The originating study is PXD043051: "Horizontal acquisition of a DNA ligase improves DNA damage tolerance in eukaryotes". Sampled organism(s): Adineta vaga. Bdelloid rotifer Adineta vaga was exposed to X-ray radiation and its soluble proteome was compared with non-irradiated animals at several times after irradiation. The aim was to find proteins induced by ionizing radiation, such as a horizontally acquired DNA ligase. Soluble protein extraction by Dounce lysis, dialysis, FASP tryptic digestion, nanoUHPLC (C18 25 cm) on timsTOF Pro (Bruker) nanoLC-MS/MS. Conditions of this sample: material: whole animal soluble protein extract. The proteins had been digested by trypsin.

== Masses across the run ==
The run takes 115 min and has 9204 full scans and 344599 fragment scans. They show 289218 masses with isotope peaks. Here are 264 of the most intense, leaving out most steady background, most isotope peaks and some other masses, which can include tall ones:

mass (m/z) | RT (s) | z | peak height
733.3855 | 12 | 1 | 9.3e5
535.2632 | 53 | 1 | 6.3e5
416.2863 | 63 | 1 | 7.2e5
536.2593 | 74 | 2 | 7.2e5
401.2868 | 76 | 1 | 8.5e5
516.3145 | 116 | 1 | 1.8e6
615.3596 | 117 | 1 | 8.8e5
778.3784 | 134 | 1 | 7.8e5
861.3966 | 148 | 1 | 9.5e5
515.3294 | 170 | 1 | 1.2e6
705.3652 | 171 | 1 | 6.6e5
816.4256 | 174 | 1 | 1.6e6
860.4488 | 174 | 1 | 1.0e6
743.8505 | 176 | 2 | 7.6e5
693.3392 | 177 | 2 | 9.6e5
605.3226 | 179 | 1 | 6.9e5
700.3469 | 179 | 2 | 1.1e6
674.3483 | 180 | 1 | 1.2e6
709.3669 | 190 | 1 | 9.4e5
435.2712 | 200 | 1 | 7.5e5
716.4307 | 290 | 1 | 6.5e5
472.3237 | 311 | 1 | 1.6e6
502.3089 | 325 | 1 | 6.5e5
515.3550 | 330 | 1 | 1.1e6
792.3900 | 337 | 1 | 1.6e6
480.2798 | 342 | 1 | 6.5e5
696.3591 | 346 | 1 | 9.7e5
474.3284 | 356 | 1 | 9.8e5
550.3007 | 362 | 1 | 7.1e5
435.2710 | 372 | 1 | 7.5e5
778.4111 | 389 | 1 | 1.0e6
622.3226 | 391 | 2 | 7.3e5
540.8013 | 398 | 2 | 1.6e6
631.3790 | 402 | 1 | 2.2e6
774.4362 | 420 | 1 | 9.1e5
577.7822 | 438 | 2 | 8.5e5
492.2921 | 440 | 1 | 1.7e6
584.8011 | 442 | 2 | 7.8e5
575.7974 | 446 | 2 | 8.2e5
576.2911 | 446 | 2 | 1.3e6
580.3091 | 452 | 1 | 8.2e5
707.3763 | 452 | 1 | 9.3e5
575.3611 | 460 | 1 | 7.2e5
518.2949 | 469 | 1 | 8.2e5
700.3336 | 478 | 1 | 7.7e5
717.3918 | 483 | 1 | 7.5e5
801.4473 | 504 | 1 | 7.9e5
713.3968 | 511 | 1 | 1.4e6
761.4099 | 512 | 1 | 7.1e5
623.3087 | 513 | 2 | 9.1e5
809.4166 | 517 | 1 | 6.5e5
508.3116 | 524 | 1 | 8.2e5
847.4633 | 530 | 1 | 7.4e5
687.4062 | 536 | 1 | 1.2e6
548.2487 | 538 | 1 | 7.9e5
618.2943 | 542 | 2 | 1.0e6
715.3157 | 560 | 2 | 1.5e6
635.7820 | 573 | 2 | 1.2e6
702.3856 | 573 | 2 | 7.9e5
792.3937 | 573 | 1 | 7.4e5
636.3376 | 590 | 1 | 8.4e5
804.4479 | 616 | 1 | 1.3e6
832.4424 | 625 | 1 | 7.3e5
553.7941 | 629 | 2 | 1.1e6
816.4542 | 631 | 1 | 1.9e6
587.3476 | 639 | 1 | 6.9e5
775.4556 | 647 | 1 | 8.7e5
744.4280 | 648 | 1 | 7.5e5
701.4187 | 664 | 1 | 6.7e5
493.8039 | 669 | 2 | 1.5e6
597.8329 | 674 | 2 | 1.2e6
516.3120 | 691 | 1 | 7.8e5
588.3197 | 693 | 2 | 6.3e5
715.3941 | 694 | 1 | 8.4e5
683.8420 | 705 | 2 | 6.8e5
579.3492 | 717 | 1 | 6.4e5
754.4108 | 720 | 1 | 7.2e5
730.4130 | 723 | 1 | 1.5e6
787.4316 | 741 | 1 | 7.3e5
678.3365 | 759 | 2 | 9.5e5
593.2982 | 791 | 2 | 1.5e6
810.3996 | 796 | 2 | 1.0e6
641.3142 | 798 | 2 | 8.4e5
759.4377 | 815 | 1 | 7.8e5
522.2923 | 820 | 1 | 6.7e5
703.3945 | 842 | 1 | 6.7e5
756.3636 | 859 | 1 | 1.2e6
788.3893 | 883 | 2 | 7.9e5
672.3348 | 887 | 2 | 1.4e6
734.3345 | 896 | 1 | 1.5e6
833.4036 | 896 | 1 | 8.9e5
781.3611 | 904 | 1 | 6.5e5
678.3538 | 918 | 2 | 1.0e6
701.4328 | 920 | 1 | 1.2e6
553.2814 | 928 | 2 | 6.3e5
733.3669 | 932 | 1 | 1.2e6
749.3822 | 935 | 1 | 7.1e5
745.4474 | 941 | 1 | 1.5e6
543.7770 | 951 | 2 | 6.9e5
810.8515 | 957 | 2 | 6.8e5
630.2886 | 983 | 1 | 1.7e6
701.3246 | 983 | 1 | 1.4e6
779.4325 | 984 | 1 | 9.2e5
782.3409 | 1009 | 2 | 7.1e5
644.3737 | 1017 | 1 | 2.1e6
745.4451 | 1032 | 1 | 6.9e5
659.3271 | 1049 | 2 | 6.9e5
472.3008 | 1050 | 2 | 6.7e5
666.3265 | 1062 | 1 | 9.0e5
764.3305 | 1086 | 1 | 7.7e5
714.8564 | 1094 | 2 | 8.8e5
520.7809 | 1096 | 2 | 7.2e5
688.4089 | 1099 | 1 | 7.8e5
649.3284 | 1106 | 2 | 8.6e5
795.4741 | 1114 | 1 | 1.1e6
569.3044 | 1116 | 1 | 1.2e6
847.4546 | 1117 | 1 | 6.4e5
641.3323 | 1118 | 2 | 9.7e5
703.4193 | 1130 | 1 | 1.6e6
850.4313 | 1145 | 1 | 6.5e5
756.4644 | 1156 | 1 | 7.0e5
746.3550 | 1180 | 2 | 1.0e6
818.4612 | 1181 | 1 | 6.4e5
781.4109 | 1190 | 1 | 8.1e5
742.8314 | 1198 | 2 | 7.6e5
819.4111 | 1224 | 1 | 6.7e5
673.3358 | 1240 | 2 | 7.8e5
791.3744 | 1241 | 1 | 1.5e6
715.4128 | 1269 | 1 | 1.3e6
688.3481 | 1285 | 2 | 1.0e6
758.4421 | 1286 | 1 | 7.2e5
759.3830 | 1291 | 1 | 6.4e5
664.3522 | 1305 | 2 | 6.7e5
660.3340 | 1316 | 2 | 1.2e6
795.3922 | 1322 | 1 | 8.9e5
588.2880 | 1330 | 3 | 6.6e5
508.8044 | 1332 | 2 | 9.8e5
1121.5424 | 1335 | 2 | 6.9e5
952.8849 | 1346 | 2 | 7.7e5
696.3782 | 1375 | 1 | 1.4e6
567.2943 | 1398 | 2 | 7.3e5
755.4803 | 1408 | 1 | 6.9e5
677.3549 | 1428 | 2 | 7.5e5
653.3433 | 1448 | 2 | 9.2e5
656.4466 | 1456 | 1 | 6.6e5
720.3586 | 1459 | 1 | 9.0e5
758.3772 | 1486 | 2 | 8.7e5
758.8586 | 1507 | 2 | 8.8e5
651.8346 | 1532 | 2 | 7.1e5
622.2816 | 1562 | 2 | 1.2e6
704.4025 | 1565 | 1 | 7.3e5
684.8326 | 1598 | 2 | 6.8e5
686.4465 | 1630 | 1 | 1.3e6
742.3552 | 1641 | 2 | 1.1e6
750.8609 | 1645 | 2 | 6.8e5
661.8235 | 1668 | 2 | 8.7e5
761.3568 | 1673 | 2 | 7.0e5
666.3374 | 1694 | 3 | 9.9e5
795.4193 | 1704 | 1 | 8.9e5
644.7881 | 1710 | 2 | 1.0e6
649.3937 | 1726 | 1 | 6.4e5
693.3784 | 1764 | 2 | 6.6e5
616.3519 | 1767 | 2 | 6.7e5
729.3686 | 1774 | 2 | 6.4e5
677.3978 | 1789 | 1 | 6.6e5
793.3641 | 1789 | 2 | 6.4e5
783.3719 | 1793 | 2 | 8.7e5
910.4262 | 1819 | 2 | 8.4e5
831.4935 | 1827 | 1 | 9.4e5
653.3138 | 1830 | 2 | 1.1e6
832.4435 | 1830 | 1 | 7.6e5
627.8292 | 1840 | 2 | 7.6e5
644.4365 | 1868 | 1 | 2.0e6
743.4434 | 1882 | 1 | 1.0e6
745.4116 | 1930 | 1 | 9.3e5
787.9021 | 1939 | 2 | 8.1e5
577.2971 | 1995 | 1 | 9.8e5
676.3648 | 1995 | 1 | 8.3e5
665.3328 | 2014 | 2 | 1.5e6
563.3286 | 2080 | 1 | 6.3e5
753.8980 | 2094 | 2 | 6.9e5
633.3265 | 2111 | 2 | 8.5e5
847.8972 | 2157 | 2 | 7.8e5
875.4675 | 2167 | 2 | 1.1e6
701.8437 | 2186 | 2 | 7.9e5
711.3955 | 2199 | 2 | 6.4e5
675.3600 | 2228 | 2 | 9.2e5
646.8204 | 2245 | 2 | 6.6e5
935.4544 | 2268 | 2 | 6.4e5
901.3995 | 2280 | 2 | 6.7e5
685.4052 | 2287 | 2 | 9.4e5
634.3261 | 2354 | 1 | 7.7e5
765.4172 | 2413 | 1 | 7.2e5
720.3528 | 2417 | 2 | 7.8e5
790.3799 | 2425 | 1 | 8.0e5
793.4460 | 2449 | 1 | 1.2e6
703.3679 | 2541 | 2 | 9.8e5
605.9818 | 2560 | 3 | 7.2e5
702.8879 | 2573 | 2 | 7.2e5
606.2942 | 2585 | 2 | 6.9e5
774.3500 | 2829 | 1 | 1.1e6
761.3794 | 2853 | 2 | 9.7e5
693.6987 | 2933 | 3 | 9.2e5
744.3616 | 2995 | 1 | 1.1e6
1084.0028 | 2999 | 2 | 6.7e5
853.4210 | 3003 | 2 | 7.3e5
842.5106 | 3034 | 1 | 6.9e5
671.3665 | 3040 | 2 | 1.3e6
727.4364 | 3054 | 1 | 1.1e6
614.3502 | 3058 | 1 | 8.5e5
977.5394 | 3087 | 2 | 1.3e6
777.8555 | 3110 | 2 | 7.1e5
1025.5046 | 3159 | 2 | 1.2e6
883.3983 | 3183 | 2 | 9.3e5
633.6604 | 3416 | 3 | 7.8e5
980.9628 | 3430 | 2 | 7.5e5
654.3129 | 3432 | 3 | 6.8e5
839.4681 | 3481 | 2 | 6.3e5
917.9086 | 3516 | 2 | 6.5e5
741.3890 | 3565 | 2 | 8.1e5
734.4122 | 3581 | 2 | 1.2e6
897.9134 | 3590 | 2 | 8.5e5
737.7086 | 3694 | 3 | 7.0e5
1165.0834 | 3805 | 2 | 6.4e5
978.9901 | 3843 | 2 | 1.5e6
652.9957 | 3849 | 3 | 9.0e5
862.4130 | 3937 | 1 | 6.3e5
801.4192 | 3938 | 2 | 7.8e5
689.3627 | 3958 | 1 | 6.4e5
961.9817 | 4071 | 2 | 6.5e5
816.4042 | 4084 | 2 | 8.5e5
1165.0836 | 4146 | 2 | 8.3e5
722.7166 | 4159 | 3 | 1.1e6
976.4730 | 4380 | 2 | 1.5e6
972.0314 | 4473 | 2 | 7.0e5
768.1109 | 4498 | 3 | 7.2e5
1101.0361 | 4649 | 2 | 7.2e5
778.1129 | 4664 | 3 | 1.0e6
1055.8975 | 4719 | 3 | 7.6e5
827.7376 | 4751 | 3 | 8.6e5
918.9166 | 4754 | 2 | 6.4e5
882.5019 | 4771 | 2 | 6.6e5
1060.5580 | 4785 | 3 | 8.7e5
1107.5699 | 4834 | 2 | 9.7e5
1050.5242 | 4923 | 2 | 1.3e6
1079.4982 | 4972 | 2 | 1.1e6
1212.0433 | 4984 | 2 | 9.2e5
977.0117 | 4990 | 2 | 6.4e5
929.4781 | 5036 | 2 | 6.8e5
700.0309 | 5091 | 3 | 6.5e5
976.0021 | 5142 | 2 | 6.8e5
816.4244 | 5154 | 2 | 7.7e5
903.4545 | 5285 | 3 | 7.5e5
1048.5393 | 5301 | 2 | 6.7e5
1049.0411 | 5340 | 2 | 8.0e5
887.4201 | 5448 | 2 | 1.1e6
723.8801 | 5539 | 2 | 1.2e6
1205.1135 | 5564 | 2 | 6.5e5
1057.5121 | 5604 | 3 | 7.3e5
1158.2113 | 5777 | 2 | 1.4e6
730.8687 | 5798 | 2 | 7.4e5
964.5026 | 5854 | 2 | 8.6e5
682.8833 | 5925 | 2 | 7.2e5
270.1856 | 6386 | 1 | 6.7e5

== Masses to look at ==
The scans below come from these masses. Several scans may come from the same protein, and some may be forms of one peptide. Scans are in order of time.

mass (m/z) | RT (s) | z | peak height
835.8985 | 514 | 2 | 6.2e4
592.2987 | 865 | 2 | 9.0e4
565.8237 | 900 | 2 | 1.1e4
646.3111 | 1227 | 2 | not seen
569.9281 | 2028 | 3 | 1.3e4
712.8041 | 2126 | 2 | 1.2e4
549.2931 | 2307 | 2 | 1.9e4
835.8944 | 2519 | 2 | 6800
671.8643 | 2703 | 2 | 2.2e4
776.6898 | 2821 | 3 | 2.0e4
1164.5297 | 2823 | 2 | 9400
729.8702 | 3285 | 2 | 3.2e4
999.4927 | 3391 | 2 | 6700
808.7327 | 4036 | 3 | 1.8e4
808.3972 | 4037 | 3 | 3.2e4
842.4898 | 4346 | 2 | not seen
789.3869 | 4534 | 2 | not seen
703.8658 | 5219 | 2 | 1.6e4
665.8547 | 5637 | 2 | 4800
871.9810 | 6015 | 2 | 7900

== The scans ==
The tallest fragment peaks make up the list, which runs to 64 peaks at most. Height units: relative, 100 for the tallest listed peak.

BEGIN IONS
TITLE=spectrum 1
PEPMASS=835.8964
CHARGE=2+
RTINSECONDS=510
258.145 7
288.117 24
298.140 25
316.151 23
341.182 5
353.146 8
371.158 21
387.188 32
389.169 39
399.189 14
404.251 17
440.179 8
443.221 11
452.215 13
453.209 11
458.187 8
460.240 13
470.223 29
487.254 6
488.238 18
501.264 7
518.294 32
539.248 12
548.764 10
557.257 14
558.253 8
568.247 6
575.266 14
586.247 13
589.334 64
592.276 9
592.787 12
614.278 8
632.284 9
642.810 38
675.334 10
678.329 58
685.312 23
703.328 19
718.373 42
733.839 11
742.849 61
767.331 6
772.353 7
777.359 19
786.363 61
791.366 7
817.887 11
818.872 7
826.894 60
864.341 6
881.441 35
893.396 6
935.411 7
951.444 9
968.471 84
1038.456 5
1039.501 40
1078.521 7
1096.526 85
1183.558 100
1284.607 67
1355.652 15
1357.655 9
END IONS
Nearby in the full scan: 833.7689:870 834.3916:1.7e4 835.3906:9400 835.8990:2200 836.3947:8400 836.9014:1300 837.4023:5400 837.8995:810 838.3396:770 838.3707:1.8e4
Fragment assignments:
1039.50,y9
1096.53,y10
548.76,y10^2
1183.56,y11
592.28,y11^2
1355.65,y13
678.33,y13^2
316.15,b3
488.24,b5
575.27,b6
632.28,b7
487.25,y5-18
1078.52,y10-18
298.14,b3-18
399.19,b4-18
470.22,b5-18
557.26,b6-18
614.28,b7-18
460.24,a5
826.89,parent-18^2
Matches:
- SEVTASGNC[+57.0215]FIATGSR[+14.0157], doubtful, 35%

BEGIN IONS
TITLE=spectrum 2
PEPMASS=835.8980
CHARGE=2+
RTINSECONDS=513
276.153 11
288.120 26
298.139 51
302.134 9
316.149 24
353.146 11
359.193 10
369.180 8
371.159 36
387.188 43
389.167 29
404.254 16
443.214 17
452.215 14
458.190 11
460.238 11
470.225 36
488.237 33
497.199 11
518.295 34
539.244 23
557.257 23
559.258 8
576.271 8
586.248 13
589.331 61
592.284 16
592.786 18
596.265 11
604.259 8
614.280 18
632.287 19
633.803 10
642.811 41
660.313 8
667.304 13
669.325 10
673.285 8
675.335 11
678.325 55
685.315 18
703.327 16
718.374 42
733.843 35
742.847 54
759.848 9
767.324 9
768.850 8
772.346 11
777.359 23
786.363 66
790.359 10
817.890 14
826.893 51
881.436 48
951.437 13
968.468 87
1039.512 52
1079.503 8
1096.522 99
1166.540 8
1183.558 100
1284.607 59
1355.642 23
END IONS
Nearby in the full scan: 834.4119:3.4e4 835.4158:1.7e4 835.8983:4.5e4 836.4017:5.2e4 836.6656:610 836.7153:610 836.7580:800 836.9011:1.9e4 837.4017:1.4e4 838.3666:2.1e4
Fragment assignments:
1039.51,y9
1096.52,y10
1183.56,y11
592.28,y11^2
1355.64,y13
678.33,y13^2
316.15,b3
488.24,b5
632.29,b7
1079.50,y10-17
1166.54,y11-17
669.33,y13-18^2
298.14,b3-18
470.23,b5-18
557.26,b6-18
614.28,b7-18
460.24,a5
826.89,parent-18^2
359.19,internal VTAS
592.79,y11^2 13C
Matches:
- SEVTASGNC[+57.0215]FIATGSR[+14.0157], doubtful, 25%
- SEVATSGNC[+57.0215]FIATGSR[+14.0157], doubtful, 10%
The order of two neighbouring residues is in doubt.

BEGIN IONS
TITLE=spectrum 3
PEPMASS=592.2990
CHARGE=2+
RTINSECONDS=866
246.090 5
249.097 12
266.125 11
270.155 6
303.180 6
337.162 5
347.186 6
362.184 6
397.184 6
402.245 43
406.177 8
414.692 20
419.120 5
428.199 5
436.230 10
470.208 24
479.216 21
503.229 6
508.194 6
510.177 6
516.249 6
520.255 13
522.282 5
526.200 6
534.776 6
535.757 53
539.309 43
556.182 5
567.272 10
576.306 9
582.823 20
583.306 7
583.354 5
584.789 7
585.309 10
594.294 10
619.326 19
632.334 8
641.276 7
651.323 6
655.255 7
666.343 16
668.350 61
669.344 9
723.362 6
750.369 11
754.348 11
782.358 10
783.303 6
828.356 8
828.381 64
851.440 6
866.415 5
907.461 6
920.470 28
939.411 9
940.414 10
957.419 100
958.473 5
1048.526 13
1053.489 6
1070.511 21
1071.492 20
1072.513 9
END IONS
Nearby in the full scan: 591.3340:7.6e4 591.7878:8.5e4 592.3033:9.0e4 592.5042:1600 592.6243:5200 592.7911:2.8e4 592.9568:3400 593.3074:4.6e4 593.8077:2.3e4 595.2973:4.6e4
Fragment assignments:
303.18,y2
402.25,y3
539.31,y4
270.16,y4^2
668.35,y5
828.38,y6
414.69,y6^2
957.42,y7
479.22,y7^2
1070.51,y8
535.76,y8^2
516.25,b4
782.36,b6
522.28,y4-17
651.32,y5-17
406.18,y6-17^2
939.41,y7-18
470.21,y7-18^2
1053.49,y8-17
556.18,internal EC[+57.0215]EH
Matches:
- LLEC[+57.0215]EHVQR, confident, 99%
Another precursor seems to contribute: HQAVMVGMGQK, 2+, precursor 593.30. Ions: b2 266.13, b3 337.16, b4 436.23, y5 520.26, b5 567.27, y6 619.33, b6 666.34, b7 723.36, y7 750.37, y9 920.47, y10 1048.53

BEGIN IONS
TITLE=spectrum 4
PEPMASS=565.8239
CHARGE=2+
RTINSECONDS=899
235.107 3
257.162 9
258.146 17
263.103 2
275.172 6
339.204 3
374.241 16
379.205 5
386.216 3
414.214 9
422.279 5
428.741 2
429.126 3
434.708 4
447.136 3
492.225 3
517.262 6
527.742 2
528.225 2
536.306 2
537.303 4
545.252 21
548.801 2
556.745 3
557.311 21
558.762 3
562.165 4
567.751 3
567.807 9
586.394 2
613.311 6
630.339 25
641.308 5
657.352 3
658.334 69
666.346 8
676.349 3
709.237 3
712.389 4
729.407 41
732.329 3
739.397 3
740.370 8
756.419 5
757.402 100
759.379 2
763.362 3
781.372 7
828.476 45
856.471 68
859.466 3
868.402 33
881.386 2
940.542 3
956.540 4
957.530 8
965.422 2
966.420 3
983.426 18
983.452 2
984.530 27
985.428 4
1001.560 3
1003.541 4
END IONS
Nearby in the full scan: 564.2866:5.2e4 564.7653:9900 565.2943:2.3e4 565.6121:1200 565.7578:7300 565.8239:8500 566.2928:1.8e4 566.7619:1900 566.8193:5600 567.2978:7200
Fragment assignments:
275.17,y2
374.24,y3
586.39,y5
414.21,b3
545.25,b4
658.33,b5
757.40,b6
379.21,b6^2
856.47,b7
428.74,b7^2
984.53,b8
257.16,y2-18
258.15,y2-17
528.23,b4-17
641.31,b5-17
739.40,b6-18
740.37,b6-17
386.22,a3
630.34,a5
729.41,a6
828.48,a7
956.54,a8
557.31,parent-17^2
Matches:
- RQEMLVVQK, confident, 99%

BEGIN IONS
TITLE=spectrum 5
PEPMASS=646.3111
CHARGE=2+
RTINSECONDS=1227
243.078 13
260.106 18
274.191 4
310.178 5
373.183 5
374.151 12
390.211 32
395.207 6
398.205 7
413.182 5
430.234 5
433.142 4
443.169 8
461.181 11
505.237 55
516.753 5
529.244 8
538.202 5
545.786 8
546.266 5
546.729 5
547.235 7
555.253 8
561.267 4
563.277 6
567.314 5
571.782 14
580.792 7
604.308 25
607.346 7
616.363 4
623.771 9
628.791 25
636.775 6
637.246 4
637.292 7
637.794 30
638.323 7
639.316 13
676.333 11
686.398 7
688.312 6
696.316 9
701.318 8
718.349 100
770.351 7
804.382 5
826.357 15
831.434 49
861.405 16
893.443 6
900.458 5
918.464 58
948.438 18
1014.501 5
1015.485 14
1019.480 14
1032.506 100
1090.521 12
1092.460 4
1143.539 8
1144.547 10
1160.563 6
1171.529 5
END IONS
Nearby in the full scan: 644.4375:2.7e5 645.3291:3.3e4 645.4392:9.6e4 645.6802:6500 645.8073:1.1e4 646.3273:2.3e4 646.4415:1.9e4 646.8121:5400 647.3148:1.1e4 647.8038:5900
Fragment assignments:
390.21,y3
505.24,y4
604.31,y5
718.35,y6
831.43,y7
918.46,y8
1032.51,y9
516.75,y9^2
1160.56,y10
580.79,y10^2
260.11,b2
374.15,b3
461.18,b4
688.31,b6
373.18,y3-17
701.32,y6-17
900.46,y8-18
1014.50,y9-18
1015.49,y9-17
1143.54,y10-17
571.78,y10-18^2
243.08,b2-17
443.17,b4-18
770.35,b7-17
637.29,parent-18^2
637.79,parent-17^2
1144.55,y10-17 13C
Matches:
- MQNSLNVDQSR, confident, 99%

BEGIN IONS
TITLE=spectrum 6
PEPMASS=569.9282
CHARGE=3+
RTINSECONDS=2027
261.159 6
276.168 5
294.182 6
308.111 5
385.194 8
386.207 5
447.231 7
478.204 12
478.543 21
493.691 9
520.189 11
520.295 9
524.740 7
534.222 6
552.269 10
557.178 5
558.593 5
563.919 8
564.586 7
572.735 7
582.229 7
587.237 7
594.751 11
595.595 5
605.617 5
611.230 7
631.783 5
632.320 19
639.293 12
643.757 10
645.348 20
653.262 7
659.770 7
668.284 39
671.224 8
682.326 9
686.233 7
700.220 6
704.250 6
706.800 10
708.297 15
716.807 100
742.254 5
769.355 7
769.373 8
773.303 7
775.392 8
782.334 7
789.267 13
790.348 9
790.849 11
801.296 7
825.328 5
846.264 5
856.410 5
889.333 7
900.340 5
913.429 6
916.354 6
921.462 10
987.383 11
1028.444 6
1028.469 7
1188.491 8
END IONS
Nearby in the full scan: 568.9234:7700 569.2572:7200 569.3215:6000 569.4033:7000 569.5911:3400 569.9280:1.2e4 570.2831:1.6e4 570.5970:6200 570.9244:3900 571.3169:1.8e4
Fragment assignments:
261.16,y2
447.23,y3
632.32,y5
769.37,y6
385.19,y6^2
856.41,y7
913.43,y8
1028.44,y9
1188.49,y10
594.75,y10^2
668.28,y11^2
716.81,y12^2
790.35,y13^2
276.17,b2
520.30,b4
659.77,y11-17^2
708.30,y12-17^2
587.24,b10-17^2
563.92,parent-18^3
520.19,internal PFC[+57.0215]D
790.85,y13^2 13C
Matches:
- KFPFC[+57.0215]DGSHNAWNK, confident, 99%

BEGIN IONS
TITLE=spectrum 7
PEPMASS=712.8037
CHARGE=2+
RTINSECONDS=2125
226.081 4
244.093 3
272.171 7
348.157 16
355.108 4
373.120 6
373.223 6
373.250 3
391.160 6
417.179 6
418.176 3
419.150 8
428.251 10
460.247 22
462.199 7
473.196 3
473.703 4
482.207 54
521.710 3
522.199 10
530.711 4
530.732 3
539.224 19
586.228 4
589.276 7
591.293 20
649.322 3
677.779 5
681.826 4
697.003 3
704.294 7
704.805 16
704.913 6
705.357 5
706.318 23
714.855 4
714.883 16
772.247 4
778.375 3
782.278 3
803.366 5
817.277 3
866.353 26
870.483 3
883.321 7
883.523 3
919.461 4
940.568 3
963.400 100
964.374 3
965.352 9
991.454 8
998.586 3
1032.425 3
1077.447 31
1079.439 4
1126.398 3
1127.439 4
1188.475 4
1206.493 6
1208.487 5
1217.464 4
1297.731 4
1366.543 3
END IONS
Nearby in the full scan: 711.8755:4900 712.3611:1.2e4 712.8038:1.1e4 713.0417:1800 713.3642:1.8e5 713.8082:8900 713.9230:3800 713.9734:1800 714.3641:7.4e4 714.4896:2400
Fragment assignments:
272.17,y2
373.22,y3
460.25,y4
591.29,y5
706.32,y6
866.35,y7
963.40,y8
482.21,y8^2
1077.45,y9
539.22,y9^2
1206.49,y10
348.16,b3
462.20,b4
965.35,b8
473.20,y8-18^2
530.71,y9-17^2
1188.48,y10-18
817.28,b7-17
704.29,parent-17^2
226.08,internal EN-18
244.09,internal EN
373.12,internal PC[+57.0215]D
391.16,internal FEN
417.18,internal MSTP
Matches:
- AFENPC[+57.0215]DMSTPR, confident, 99%

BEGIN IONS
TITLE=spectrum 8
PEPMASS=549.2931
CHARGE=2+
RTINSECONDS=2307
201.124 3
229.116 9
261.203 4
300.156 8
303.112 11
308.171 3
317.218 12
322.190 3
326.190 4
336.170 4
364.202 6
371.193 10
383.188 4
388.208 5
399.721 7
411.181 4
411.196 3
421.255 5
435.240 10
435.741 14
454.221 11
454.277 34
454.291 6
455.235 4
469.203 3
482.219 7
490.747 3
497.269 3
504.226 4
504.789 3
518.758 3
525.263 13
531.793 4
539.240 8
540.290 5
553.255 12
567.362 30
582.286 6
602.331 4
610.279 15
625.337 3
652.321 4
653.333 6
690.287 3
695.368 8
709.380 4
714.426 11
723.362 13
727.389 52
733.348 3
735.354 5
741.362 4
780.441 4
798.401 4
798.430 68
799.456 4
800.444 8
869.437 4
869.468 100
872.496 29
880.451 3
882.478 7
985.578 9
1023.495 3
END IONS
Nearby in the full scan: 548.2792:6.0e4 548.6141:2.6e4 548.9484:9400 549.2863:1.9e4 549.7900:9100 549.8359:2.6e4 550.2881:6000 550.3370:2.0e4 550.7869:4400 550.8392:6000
Fragment assignments:
317.22,y3
454.28,y4
567.36,y5
727.39,y6
364.20,y6^2
798.43,y7
399.72,y7^2
869.47,y8
435.24,y8^2
229.12,b2
300.16,b3
371.19,b4
201.12,a2
540.29,parent-18^2
303.11,internal AAC[+57.0215]
308.17,internal IHG
411.18,internal C[+57.0215]IH
421.26,internal IHGL
482.22,internal AC[+57.0215]IH
Matches:
- DLAAC[+57.0215]IHGLK, leaning, 75%

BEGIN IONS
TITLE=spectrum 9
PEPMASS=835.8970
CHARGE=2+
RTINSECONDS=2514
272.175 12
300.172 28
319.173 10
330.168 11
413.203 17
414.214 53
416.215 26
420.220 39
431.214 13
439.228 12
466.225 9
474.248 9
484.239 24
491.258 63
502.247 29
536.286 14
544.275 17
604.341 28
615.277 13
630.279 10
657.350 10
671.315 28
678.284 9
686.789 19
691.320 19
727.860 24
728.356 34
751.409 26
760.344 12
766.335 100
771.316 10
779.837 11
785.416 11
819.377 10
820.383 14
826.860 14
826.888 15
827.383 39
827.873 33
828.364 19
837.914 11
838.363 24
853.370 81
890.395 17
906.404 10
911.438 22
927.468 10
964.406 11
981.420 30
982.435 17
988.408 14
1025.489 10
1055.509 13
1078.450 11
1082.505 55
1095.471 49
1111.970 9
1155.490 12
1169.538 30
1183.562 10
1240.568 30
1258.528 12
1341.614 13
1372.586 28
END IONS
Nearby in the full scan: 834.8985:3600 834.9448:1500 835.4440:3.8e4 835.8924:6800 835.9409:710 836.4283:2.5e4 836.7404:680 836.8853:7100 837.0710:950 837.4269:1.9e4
Fragment assignments:
319.17,y3
420.22,y4
491.26,y5
604.34,y6
751.41,y7
911.44,y8
1025.49,y9
1082.51,y10
1169.54,y11
1240.57,y12
1341.61,y13
671.32,y13^2
330.17,b3
431.21,b4
502.25,b5
760.34,b8
413.20,b4-18
484.24,b5-18
826.89,parent-18^2
827.38,parent-17^2
Matches:
- SE[+14.0157]VTASGNC[+57.0215]FIATGSR, fairly confident, 85%

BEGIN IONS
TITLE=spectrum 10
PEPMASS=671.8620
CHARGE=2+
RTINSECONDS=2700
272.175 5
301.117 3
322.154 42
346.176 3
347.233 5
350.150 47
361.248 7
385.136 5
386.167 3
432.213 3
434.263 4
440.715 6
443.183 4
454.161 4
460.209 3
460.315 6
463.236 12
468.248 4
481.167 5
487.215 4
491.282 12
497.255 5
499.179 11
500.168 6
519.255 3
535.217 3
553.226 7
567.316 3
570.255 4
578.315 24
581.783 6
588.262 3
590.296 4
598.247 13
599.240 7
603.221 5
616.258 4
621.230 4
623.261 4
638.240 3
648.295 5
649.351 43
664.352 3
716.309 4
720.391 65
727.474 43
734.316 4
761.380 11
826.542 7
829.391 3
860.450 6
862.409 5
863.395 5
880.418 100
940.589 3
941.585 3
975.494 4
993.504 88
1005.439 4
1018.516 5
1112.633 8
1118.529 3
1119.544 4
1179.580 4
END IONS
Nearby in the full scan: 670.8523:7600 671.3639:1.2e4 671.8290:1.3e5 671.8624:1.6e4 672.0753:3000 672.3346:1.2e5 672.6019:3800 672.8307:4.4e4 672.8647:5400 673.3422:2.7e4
Fragment assignments:
361.25,y3
460.32,y4
727.47,y7
826.54,y8
940.59,y9
1112.63,y11
616.26,b6
385.14,b4-18
499.18,b5-18
500.17,b5-17
598.25,b6-18
599.24,b6-17
1179.58,b12-17
588.26,a6
941.59,y9 13C
Matches:
- ETGDNVGPLVITK, confident, 99%
Another precursor seems to contribute: YWLC[+57.0215]AASGSSIK, 2+, precursor 671.83. Ions: y3 347.23, b2 350.15, y4 434.26, b3 463.24, y5 491.28, y6 578.32, y7 649.35, y8 720.39, y9 880.42, y10 993.50

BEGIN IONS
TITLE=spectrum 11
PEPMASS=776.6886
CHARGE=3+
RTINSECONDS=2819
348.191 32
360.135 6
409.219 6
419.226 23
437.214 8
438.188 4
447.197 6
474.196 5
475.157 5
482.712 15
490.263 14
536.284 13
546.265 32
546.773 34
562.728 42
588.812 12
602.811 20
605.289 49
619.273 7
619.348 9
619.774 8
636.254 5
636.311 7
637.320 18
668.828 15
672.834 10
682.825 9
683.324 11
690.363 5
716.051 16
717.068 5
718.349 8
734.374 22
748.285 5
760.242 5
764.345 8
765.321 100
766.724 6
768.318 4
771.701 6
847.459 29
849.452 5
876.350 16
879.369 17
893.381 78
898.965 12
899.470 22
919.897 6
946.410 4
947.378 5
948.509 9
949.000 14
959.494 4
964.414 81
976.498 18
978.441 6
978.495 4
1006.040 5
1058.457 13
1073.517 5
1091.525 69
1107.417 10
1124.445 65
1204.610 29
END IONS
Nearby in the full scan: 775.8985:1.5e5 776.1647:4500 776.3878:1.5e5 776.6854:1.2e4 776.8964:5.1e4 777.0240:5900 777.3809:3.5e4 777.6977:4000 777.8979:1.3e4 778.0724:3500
Fragment assignments:
348.19,y3
419.23,y4
490.26,y5
605.29,y6
765.32,y7
893.38,y8
447.20,y8^2
964.41,y9
482.71,y9^2
1124.45,y10
562.73,y10^2
619.27,y11^2
748.29,y7-17
876.35,y8-17
438.19,y8-18^2
946.41,y9-18
474.20,y9-17^2
1107.42,y10-17
360.14,internal C[+57.0215]AQ
619.77,y11^2 13C
Matches:
- IVDKC[+57.0215]DIEDIC[+57.0215]AQC[+57.0215]DAASNK isolated at M+3, fairly confident, 90%

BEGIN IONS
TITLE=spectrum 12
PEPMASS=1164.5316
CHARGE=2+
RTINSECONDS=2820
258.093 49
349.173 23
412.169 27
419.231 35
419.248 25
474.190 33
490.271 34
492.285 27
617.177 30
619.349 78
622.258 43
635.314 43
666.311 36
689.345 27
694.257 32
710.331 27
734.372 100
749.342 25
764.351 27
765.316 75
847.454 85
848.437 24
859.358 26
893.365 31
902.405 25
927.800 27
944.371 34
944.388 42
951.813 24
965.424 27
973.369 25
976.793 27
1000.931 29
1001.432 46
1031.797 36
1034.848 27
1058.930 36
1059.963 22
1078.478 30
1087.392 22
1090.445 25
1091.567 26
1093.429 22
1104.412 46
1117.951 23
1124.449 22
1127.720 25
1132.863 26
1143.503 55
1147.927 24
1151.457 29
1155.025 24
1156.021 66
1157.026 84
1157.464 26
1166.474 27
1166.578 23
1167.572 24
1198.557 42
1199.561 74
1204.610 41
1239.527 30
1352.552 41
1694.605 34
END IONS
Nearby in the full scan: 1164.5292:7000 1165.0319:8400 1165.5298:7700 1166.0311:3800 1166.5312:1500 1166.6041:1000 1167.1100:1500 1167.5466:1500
Fragment assignments:
419.23,y4
490.27,y5
765.32,y7
893.37,y8
1124.45,y10
1352.55,y12
Matches:
- IVDKC[+57.0215]DIEDIC[+57.0215]AQC[+57.0215]DAASNK isolated at M+3, leaning, 65%
- MASSGAESTANTDQKDDTRTNK, doubtful, 10%
The evidence is split between these peptides.

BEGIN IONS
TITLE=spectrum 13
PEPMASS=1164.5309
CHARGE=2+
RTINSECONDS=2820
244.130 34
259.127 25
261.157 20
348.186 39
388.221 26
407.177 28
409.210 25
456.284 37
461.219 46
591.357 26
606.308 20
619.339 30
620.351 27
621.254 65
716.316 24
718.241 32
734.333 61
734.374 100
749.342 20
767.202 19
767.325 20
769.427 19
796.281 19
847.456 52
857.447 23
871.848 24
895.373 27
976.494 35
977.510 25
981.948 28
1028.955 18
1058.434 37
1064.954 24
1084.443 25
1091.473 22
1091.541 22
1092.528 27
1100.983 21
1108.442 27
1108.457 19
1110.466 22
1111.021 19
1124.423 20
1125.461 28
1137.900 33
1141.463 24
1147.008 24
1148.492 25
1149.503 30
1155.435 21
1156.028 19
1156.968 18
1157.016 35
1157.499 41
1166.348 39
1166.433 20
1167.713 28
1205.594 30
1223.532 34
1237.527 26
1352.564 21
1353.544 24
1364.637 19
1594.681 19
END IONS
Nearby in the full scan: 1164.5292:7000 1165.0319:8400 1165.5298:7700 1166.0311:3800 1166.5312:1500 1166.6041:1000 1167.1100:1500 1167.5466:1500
Fragment assignments:
261.16,y2
348.19,y3
1237.53,y11
1352.56,y12
1594.68,y14
456.28,b4
244.13,y2-17
Matches:
- IVDKC[+57.0215]DIEDIC[+57.0215]AQC[+57.0215]DAASNK isolated at M+3, tentative, 50%
- MASSGAESTANTDQKDDTRTNK, doubtful, 5%
The evidence is split between these peptides.

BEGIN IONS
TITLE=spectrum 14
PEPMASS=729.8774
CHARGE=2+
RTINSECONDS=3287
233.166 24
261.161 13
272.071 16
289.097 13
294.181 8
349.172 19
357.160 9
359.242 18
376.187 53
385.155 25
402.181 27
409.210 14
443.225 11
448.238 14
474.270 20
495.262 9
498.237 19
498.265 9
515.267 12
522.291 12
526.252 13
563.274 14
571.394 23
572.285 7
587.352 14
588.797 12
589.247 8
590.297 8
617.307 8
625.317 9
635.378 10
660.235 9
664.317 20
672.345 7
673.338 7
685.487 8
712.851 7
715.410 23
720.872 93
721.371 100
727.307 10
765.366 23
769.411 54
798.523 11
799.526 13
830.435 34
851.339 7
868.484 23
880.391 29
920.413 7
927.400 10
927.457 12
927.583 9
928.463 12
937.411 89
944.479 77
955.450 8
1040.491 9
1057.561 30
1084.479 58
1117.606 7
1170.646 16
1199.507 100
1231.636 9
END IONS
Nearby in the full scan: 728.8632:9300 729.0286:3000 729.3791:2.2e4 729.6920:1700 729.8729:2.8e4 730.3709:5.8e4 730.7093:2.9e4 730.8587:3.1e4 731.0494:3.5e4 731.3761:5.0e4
Fragment assignments:
359.24,y3
474.27,y4
587.35,y5
715.41,y6
830.44,y7
944.48,y8
1057.56,y9
1170.65,y10
289.10,b2
402.18,b3
515.27,b4
927.46,y8-17
272.07,b2-17
385.16,b3-17
498.24,b4-17
727.31,b6-17
720.87,parent-18^2
721.37,parent-18^2 13C
928.46,y8-17 13C
Matches:
- QC[+57.0215]LINDQIDALR, confident, 99%

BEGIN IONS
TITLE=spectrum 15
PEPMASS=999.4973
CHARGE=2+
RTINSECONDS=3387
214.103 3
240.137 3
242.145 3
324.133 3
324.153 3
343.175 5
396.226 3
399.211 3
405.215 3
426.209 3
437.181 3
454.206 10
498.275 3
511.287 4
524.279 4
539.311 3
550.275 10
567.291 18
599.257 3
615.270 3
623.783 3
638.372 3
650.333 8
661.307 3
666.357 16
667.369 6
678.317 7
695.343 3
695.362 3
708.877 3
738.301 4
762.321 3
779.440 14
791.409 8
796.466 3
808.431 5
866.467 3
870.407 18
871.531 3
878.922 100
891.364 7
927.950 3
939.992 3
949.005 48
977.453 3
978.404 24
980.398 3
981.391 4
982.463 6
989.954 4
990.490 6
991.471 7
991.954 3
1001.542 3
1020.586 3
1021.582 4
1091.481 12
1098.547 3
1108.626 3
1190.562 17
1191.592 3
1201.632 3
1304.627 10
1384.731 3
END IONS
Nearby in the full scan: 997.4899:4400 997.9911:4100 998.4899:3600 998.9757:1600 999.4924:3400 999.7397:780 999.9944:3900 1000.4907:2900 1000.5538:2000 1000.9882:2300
Fragment assignments:
978.40,y7
1091.48,y8
1190.56,y9
878.92,y14^2
242.15,b2
567.29,b5
695.34,b6
808.43,b7
1020.59,b9
870.41,y14-17^2
678.32,b6-17
791.41,b7-17
990.49,parent-18^2
454.21,internal QPNN
666.36,internal PNNQIV
Matches:
- LQPNNQIVLTEYYSC[+57.0215]R, fairly confident, 90%

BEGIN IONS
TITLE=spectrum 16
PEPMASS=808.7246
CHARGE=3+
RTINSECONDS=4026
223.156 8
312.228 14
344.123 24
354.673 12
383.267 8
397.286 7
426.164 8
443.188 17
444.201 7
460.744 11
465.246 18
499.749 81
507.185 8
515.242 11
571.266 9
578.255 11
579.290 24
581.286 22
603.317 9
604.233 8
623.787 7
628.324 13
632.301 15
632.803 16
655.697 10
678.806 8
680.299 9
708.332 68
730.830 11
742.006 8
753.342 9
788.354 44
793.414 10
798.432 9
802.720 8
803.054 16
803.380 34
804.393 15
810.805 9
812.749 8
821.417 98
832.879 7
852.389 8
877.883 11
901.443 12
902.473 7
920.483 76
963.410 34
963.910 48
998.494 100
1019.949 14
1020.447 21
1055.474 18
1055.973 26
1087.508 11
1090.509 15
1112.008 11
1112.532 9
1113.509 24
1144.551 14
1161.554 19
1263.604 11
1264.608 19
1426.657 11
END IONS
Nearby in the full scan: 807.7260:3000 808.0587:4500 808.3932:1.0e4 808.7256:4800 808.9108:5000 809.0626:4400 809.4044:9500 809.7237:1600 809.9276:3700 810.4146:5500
Fragment assignments:
444.20,y3
515.24,y4
628.32,y5
788.35,y6
901.44,y7
998.49,y8
499.75,y8^2
1161.55,y9
581.29,y9^2
465.25,b4
579.29,b5
708.33,b6
354.67,b6^2
223.16,a2
344.12,internal NND
507.19,internal NNDY
Matches:
- HIDVNEPINNDYPLC[+57.0215]IAC[+57.0215]HK isolated at M+2, leaning, 75%
- HIDVNEPINN[+0.9840]DYPLC[+57.0215]IAC[+57.0215]HK isolated at M+1, doubtful, 10%
- HIDVNEPIN[+0.9840]NDYPLC[+57.0215]IAC[+57.0215]HK isolated at M+1, doubtful, 5%
- HIDVNEIPNNDYPLC[+57.0215]IAC[+57.0215]HK isolated at M+2, doubtful, 5%

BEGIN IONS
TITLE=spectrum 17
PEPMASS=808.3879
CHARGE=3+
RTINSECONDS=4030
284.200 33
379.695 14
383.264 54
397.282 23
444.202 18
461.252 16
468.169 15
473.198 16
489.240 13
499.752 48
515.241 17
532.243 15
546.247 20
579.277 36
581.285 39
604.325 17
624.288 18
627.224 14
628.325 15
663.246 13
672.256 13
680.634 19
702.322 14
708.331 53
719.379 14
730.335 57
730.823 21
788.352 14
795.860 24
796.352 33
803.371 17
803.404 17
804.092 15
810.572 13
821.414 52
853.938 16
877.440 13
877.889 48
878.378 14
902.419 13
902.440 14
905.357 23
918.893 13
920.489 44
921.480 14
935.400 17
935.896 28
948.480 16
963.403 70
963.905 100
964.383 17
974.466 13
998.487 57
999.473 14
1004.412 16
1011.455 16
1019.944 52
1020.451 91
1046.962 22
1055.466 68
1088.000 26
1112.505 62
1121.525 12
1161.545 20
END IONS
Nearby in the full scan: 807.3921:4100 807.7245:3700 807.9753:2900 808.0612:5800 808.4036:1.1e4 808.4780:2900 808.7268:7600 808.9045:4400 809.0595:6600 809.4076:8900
Fragment assignments:
444.20,y3
515.24,y4
628.33,y5
788.35,y6
998.49,y8
499.75,y8^2
1161.55,y9
581.29,y9^2
708.33,b6
1020.45,y17-17^2
Matches:
- HIDVNEPINNDYPLC[+57.0215]IAC[+57.0215]HK isolated at M+1, leaning, 75%
- HIDVNEIPNNDYPLC[+57.0215]IAC[+57.0215]HK isolated at M+1, doubtful, 10%
The order of two neighbouring residues is in doubt.

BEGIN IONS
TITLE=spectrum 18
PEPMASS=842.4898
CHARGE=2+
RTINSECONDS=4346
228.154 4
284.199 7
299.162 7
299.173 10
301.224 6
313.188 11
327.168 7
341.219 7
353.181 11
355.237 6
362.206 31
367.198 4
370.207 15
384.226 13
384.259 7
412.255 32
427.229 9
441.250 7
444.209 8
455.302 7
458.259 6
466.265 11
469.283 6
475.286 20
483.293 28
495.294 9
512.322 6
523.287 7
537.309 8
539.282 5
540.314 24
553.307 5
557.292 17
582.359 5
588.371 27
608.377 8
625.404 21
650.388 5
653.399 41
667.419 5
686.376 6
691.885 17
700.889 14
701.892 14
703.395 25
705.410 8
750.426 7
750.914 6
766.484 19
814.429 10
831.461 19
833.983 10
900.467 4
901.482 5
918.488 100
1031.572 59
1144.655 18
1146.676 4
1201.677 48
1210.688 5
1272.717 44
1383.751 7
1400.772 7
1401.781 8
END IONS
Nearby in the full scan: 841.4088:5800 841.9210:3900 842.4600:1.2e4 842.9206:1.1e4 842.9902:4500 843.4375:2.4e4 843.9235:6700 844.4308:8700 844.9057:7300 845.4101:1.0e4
Fragment assignments:
362.21,y3
475.29,y4
588.37,y5
703.40,y6
831.46,y7
918.49,y8
1031.57,y9
1144.66,y10
1201.68,y11
1272.72,y12
1400.77,y13
700.89,y13^2
750.43,y14^2
284.20,b3
412.26,b4
483.29,b5
540.31,b6
653.40,b7
766.48,b8
458.26,y4-17
686.38,y6-17
814.43,y7-17
1383.75,y13-17
691.89,y13-18^2
466.27,b5-17
523.29,b6-17
384.26,a4
512.32,a6
625.40,a7
299.17,internal AVQ
341.22,internal LLN
355.24,internal AGLI
370.21,internal AVQA
444.21,internal ISQD
1401.78,y13 13C
Matches:
- LAVQAGLISQDLLNTK, confident, 99%

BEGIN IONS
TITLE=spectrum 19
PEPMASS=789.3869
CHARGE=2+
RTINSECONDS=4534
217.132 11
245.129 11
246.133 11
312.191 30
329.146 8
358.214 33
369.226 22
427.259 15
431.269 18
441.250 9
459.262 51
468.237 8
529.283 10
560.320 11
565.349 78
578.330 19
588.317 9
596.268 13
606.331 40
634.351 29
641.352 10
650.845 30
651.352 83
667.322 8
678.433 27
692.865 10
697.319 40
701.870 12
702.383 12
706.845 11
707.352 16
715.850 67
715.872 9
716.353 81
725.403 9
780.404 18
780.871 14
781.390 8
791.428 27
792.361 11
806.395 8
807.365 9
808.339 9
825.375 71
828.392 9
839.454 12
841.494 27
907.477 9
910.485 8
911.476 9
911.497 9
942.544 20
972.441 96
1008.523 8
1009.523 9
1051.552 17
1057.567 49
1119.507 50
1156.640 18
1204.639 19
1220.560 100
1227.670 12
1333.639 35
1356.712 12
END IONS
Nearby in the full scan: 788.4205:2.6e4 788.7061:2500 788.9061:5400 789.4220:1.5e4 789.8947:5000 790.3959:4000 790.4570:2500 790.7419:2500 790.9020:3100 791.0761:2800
Fragment assignments:
596.27,y4
697.32,y5
825.38,y6
972.44,y7
1119.51,y8
1220.56,y9
1333.64,y10
667.32,y10^2
715.85,y11^2
245.13,b2
358.21,b3
459.26,b4
606.33,b5
807.37,y6-18
808.34,y6-17
706.85,y11-18^2
707.35,y11-17^2
441.25,b4-18
588.32,b5-18
217.13,a2
431.27,a4
780.87,parent-17^2
312.19,internal PIT
716.35,y11^2 13C
Matches:
- FPITFFQTEYER, confident, 99%

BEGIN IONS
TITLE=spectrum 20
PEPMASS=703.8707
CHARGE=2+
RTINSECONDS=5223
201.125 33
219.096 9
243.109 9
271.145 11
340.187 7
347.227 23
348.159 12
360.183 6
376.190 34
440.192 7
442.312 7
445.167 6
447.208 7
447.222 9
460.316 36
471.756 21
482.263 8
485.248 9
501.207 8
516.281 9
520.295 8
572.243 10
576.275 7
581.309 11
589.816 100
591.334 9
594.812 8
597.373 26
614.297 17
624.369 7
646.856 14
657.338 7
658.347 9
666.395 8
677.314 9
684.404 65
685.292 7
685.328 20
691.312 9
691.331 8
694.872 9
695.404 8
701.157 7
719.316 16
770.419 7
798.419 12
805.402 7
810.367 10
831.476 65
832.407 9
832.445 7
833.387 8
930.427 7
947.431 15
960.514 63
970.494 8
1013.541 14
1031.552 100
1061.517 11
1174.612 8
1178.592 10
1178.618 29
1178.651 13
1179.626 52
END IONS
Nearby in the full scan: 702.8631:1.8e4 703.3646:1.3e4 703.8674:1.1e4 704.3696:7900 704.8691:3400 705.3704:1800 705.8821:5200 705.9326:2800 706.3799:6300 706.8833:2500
Fragment assignments:
347.23,y3
460.32,y4
597.37,y5
684.40,y6
831.48,y7
960.51,y8
1031.55,y9
516.28,y9^2
1178.62,y10
589.82,y10^2
376.19,b3
447.22,b4
576.28,b5
810.37,b7
947.43,b8
666.40,y6-18
471.76,y8-18^2
1013.54,y9-18
581.31,y10-17^2
201.13,a2
694.87,parent-18^2
485.25,internal FSHI
501.21,internal EFSH
Matches:
- DLFAEFSHILSK, confident, 99%

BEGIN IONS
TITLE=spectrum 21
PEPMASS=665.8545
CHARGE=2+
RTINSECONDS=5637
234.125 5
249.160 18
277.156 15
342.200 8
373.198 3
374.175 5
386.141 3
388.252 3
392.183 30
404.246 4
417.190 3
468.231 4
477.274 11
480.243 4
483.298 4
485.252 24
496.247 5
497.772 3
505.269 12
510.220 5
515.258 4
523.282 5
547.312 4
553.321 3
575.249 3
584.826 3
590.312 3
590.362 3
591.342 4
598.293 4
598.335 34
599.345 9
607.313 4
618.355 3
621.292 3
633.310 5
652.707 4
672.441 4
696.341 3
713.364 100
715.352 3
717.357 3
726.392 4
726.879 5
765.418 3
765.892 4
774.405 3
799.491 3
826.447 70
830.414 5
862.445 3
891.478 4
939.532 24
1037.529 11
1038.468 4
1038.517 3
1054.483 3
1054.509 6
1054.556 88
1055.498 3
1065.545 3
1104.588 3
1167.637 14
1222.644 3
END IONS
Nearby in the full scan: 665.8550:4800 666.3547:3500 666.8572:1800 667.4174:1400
Fragment assignments:
485.25,y3
598.34,y4
713.36,y5
826.45,y6
939.53,y7
1054.56,y8
1167.64,y9
277.16,b2
392.18,b3
505.27,b4
618.36,b5
468.23,y3-17
696.34,y5-17
1037.53,y8-17
374.18,b3-18
249.16,a2
477.27,a4
342.20,internal LDL
Matches:
- YLDLLDIYFR, confident, 99%

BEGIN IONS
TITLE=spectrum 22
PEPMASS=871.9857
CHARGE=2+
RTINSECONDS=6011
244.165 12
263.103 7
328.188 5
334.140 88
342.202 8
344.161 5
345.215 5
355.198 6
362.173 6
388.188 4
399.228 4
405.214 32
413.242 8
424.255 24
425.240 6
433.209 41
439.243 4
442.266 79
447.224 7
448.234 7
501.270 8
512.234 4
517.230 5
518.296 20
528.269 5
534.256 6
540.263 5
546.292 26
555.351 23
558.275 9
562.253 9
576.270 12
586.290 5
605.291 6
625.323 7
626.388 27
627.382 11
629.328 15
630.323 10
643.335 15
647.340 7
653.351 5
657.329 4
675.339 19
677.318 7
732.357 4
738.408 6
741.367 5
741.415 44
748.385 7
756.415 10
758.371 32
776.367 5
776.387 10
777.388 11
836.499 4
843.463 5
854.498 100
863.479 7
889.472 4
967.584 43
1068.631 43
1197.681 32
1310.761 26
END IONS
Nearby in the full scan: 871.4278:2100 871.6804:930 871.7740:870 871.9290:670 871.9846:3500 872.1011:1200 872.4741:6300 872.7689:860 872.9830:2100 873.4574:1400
Fragment assignments:
244.17,y2
345.22,y3
442.27,y4
555.35,y5
626.39,y6
741.42,y7
854.50,y8
967.58,y9
1068.63,y10
1197.68,y11
1310.76,y12
334.14,b3
433.21,b4
546.29,b5
675.34,b6
776.39,b7
889.47,b8
328.19,y3-17
424.26,y4-18
425.24,y4-17
657.33,b6-18
758.37,b7-18
405.21,a4
518.30,a5
647.34,a6
748.39,a7
863.48,parent-17^2
263.10,internal FD
342.20,internal VLE
362.17,internal FDV
413.24,internal ILDA
Matches:
- AFDVLETILDAIPTPK, confident, 99%

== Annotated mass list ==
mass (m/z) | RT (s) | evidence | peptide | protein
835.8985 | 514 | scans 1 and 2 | SEVTASGNC[+57.0215]FIATGSR[+14.0157] (only a guess) | Neurobeachin-like protein (A0A814JSJ8), if the peptide is right
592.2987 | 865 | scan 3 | LLEC[+57.0215]EHVQR | Uncharacterized protein (A0A814U8B0)
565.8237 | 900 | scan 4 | RQEMLVVQK | Uncharacterized protein (A0A814KU74)
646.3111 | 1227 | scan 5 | MQNSLNVDQSR | Uncharacterized protein (A0A814KU74)
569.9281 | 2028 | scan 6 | KFPFC[+57.0215]DGSHNAWNK | Iron-binding zinc finger CDGSH type domain-containing protein (A0A815KU15)
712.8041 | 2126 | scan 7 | AFENPC[+57.0215]DMSTPR | Neurobeachin-like protein (A0A814JSJ8)
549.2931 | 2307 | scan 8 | DLAAC[+57.0215]IHGLK (uncertain) | -
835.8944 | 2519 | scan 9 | SE[+14.0157]VTASGNC[+57.0215]FIATGSR | Neurobeachin-like protein (A0A814JSJ8)
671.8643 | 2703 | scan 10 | ETGDNVGPLVITK | Iron-binding zinc finger CDGSH type domain-containing protein (A0A815KU15)
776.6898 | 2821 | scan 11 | IVDKC[+57.0215]DIEDIC[+57.0215]AQC[+57.0215]DAASNK isolated at M+3 | Iron-binding zinc finger CDGSH type domain-containing protein (A0A815KU15)
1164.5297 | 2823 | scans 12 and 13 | IVDKC[+57.0215]DIEDIC[+57.0215]AQC[+57.0215]DAASNK isolated at M+3 (uncertain) | Iron-binding zinc finger CDGSH type domain-containing protein (A0A815KU15), if the peptide is right
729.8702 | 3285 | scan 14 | QC[+57.0215]LINDQIDALR | Uncharacterized protein (A0A814U8B0)
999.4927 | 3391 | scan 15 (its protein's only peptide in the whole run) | LQPNNQIVLTEYYSC[+57.0215]R | EGF-like domain-containing protein (A0A813PCG0) (rests on one peptide)
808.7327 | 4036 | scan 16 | HIDVNEPINNDYPLC[+57.0215]IAC[+57.0215]HK isolated at M+2 (uncertain) | Uncharacterized protein (A0A814U8B0)
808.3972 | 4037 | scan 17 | HIDVNEPINNDYPLC[+57.0215]IAC[+57.0215]HK isolated at M+1 (uncertain) | Uncharacterized protein (A0A814U8B0), if the peptide is right
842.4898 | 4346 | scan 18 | LAVQAGLISQDLLNTK | Uncharacterized protein (A0A814KU74)
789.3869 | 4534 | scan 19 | FPITFFQTEYER | Uncharacterized protein (A0A814KU74)
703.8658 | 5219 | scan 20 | DLFAEFSHILSK | Neurobeachin-like protein (A0A814JSJ8)
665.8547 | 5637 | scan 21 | YLDLLDIYFR | Uncharacterized protein (A0A814U8B0)
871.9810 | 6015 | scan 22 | AFDVLETILDAIPTPK | Uncharacterized protein (A0A814U8B0)

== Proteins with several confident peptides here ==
- Scans 3, 14, 16, 21 and 22: 5 peptides of Uncharacterized protein (EDS130_LOCUS23683, A0A814U8B0, Adineta ricciae). These scans cover residues 106-125, 247-258, 291-306, 360-369 and 413-421 of its 476 residues. Scan 17 may belong here too.
- Scans 4, 5, 18 and 19: 4 peptides of Uncharacterized protein (XAT740_LOCUS16020, A0A814KU74, Adineta ricciae). These scans cover residues 752-767, 803-814, 823-831 and 883-893 of its 1099 residues.
- Scans 6, 10 and 11: 3 peptides of Iron-binding zinc finger CDGSH type domain-containing protein (EDS130_LOCUS35964, A0A815KU15, Adineta ricciae). These scans cover residues 50-69 and 81-107 of its 110 residues. Scans 12 and 13 may belong here too.
- Scans 7, 9 and 20: 3 peptides of Neurobeachin-like protein (EDS130_LOCUS16944, A0A814JSJ8, Adineta ricciae). These scans cover residues 1424-1435, 2250-2265 and 2339-2350 of its 2478 residues. Scans 1 and 2 may belong here too.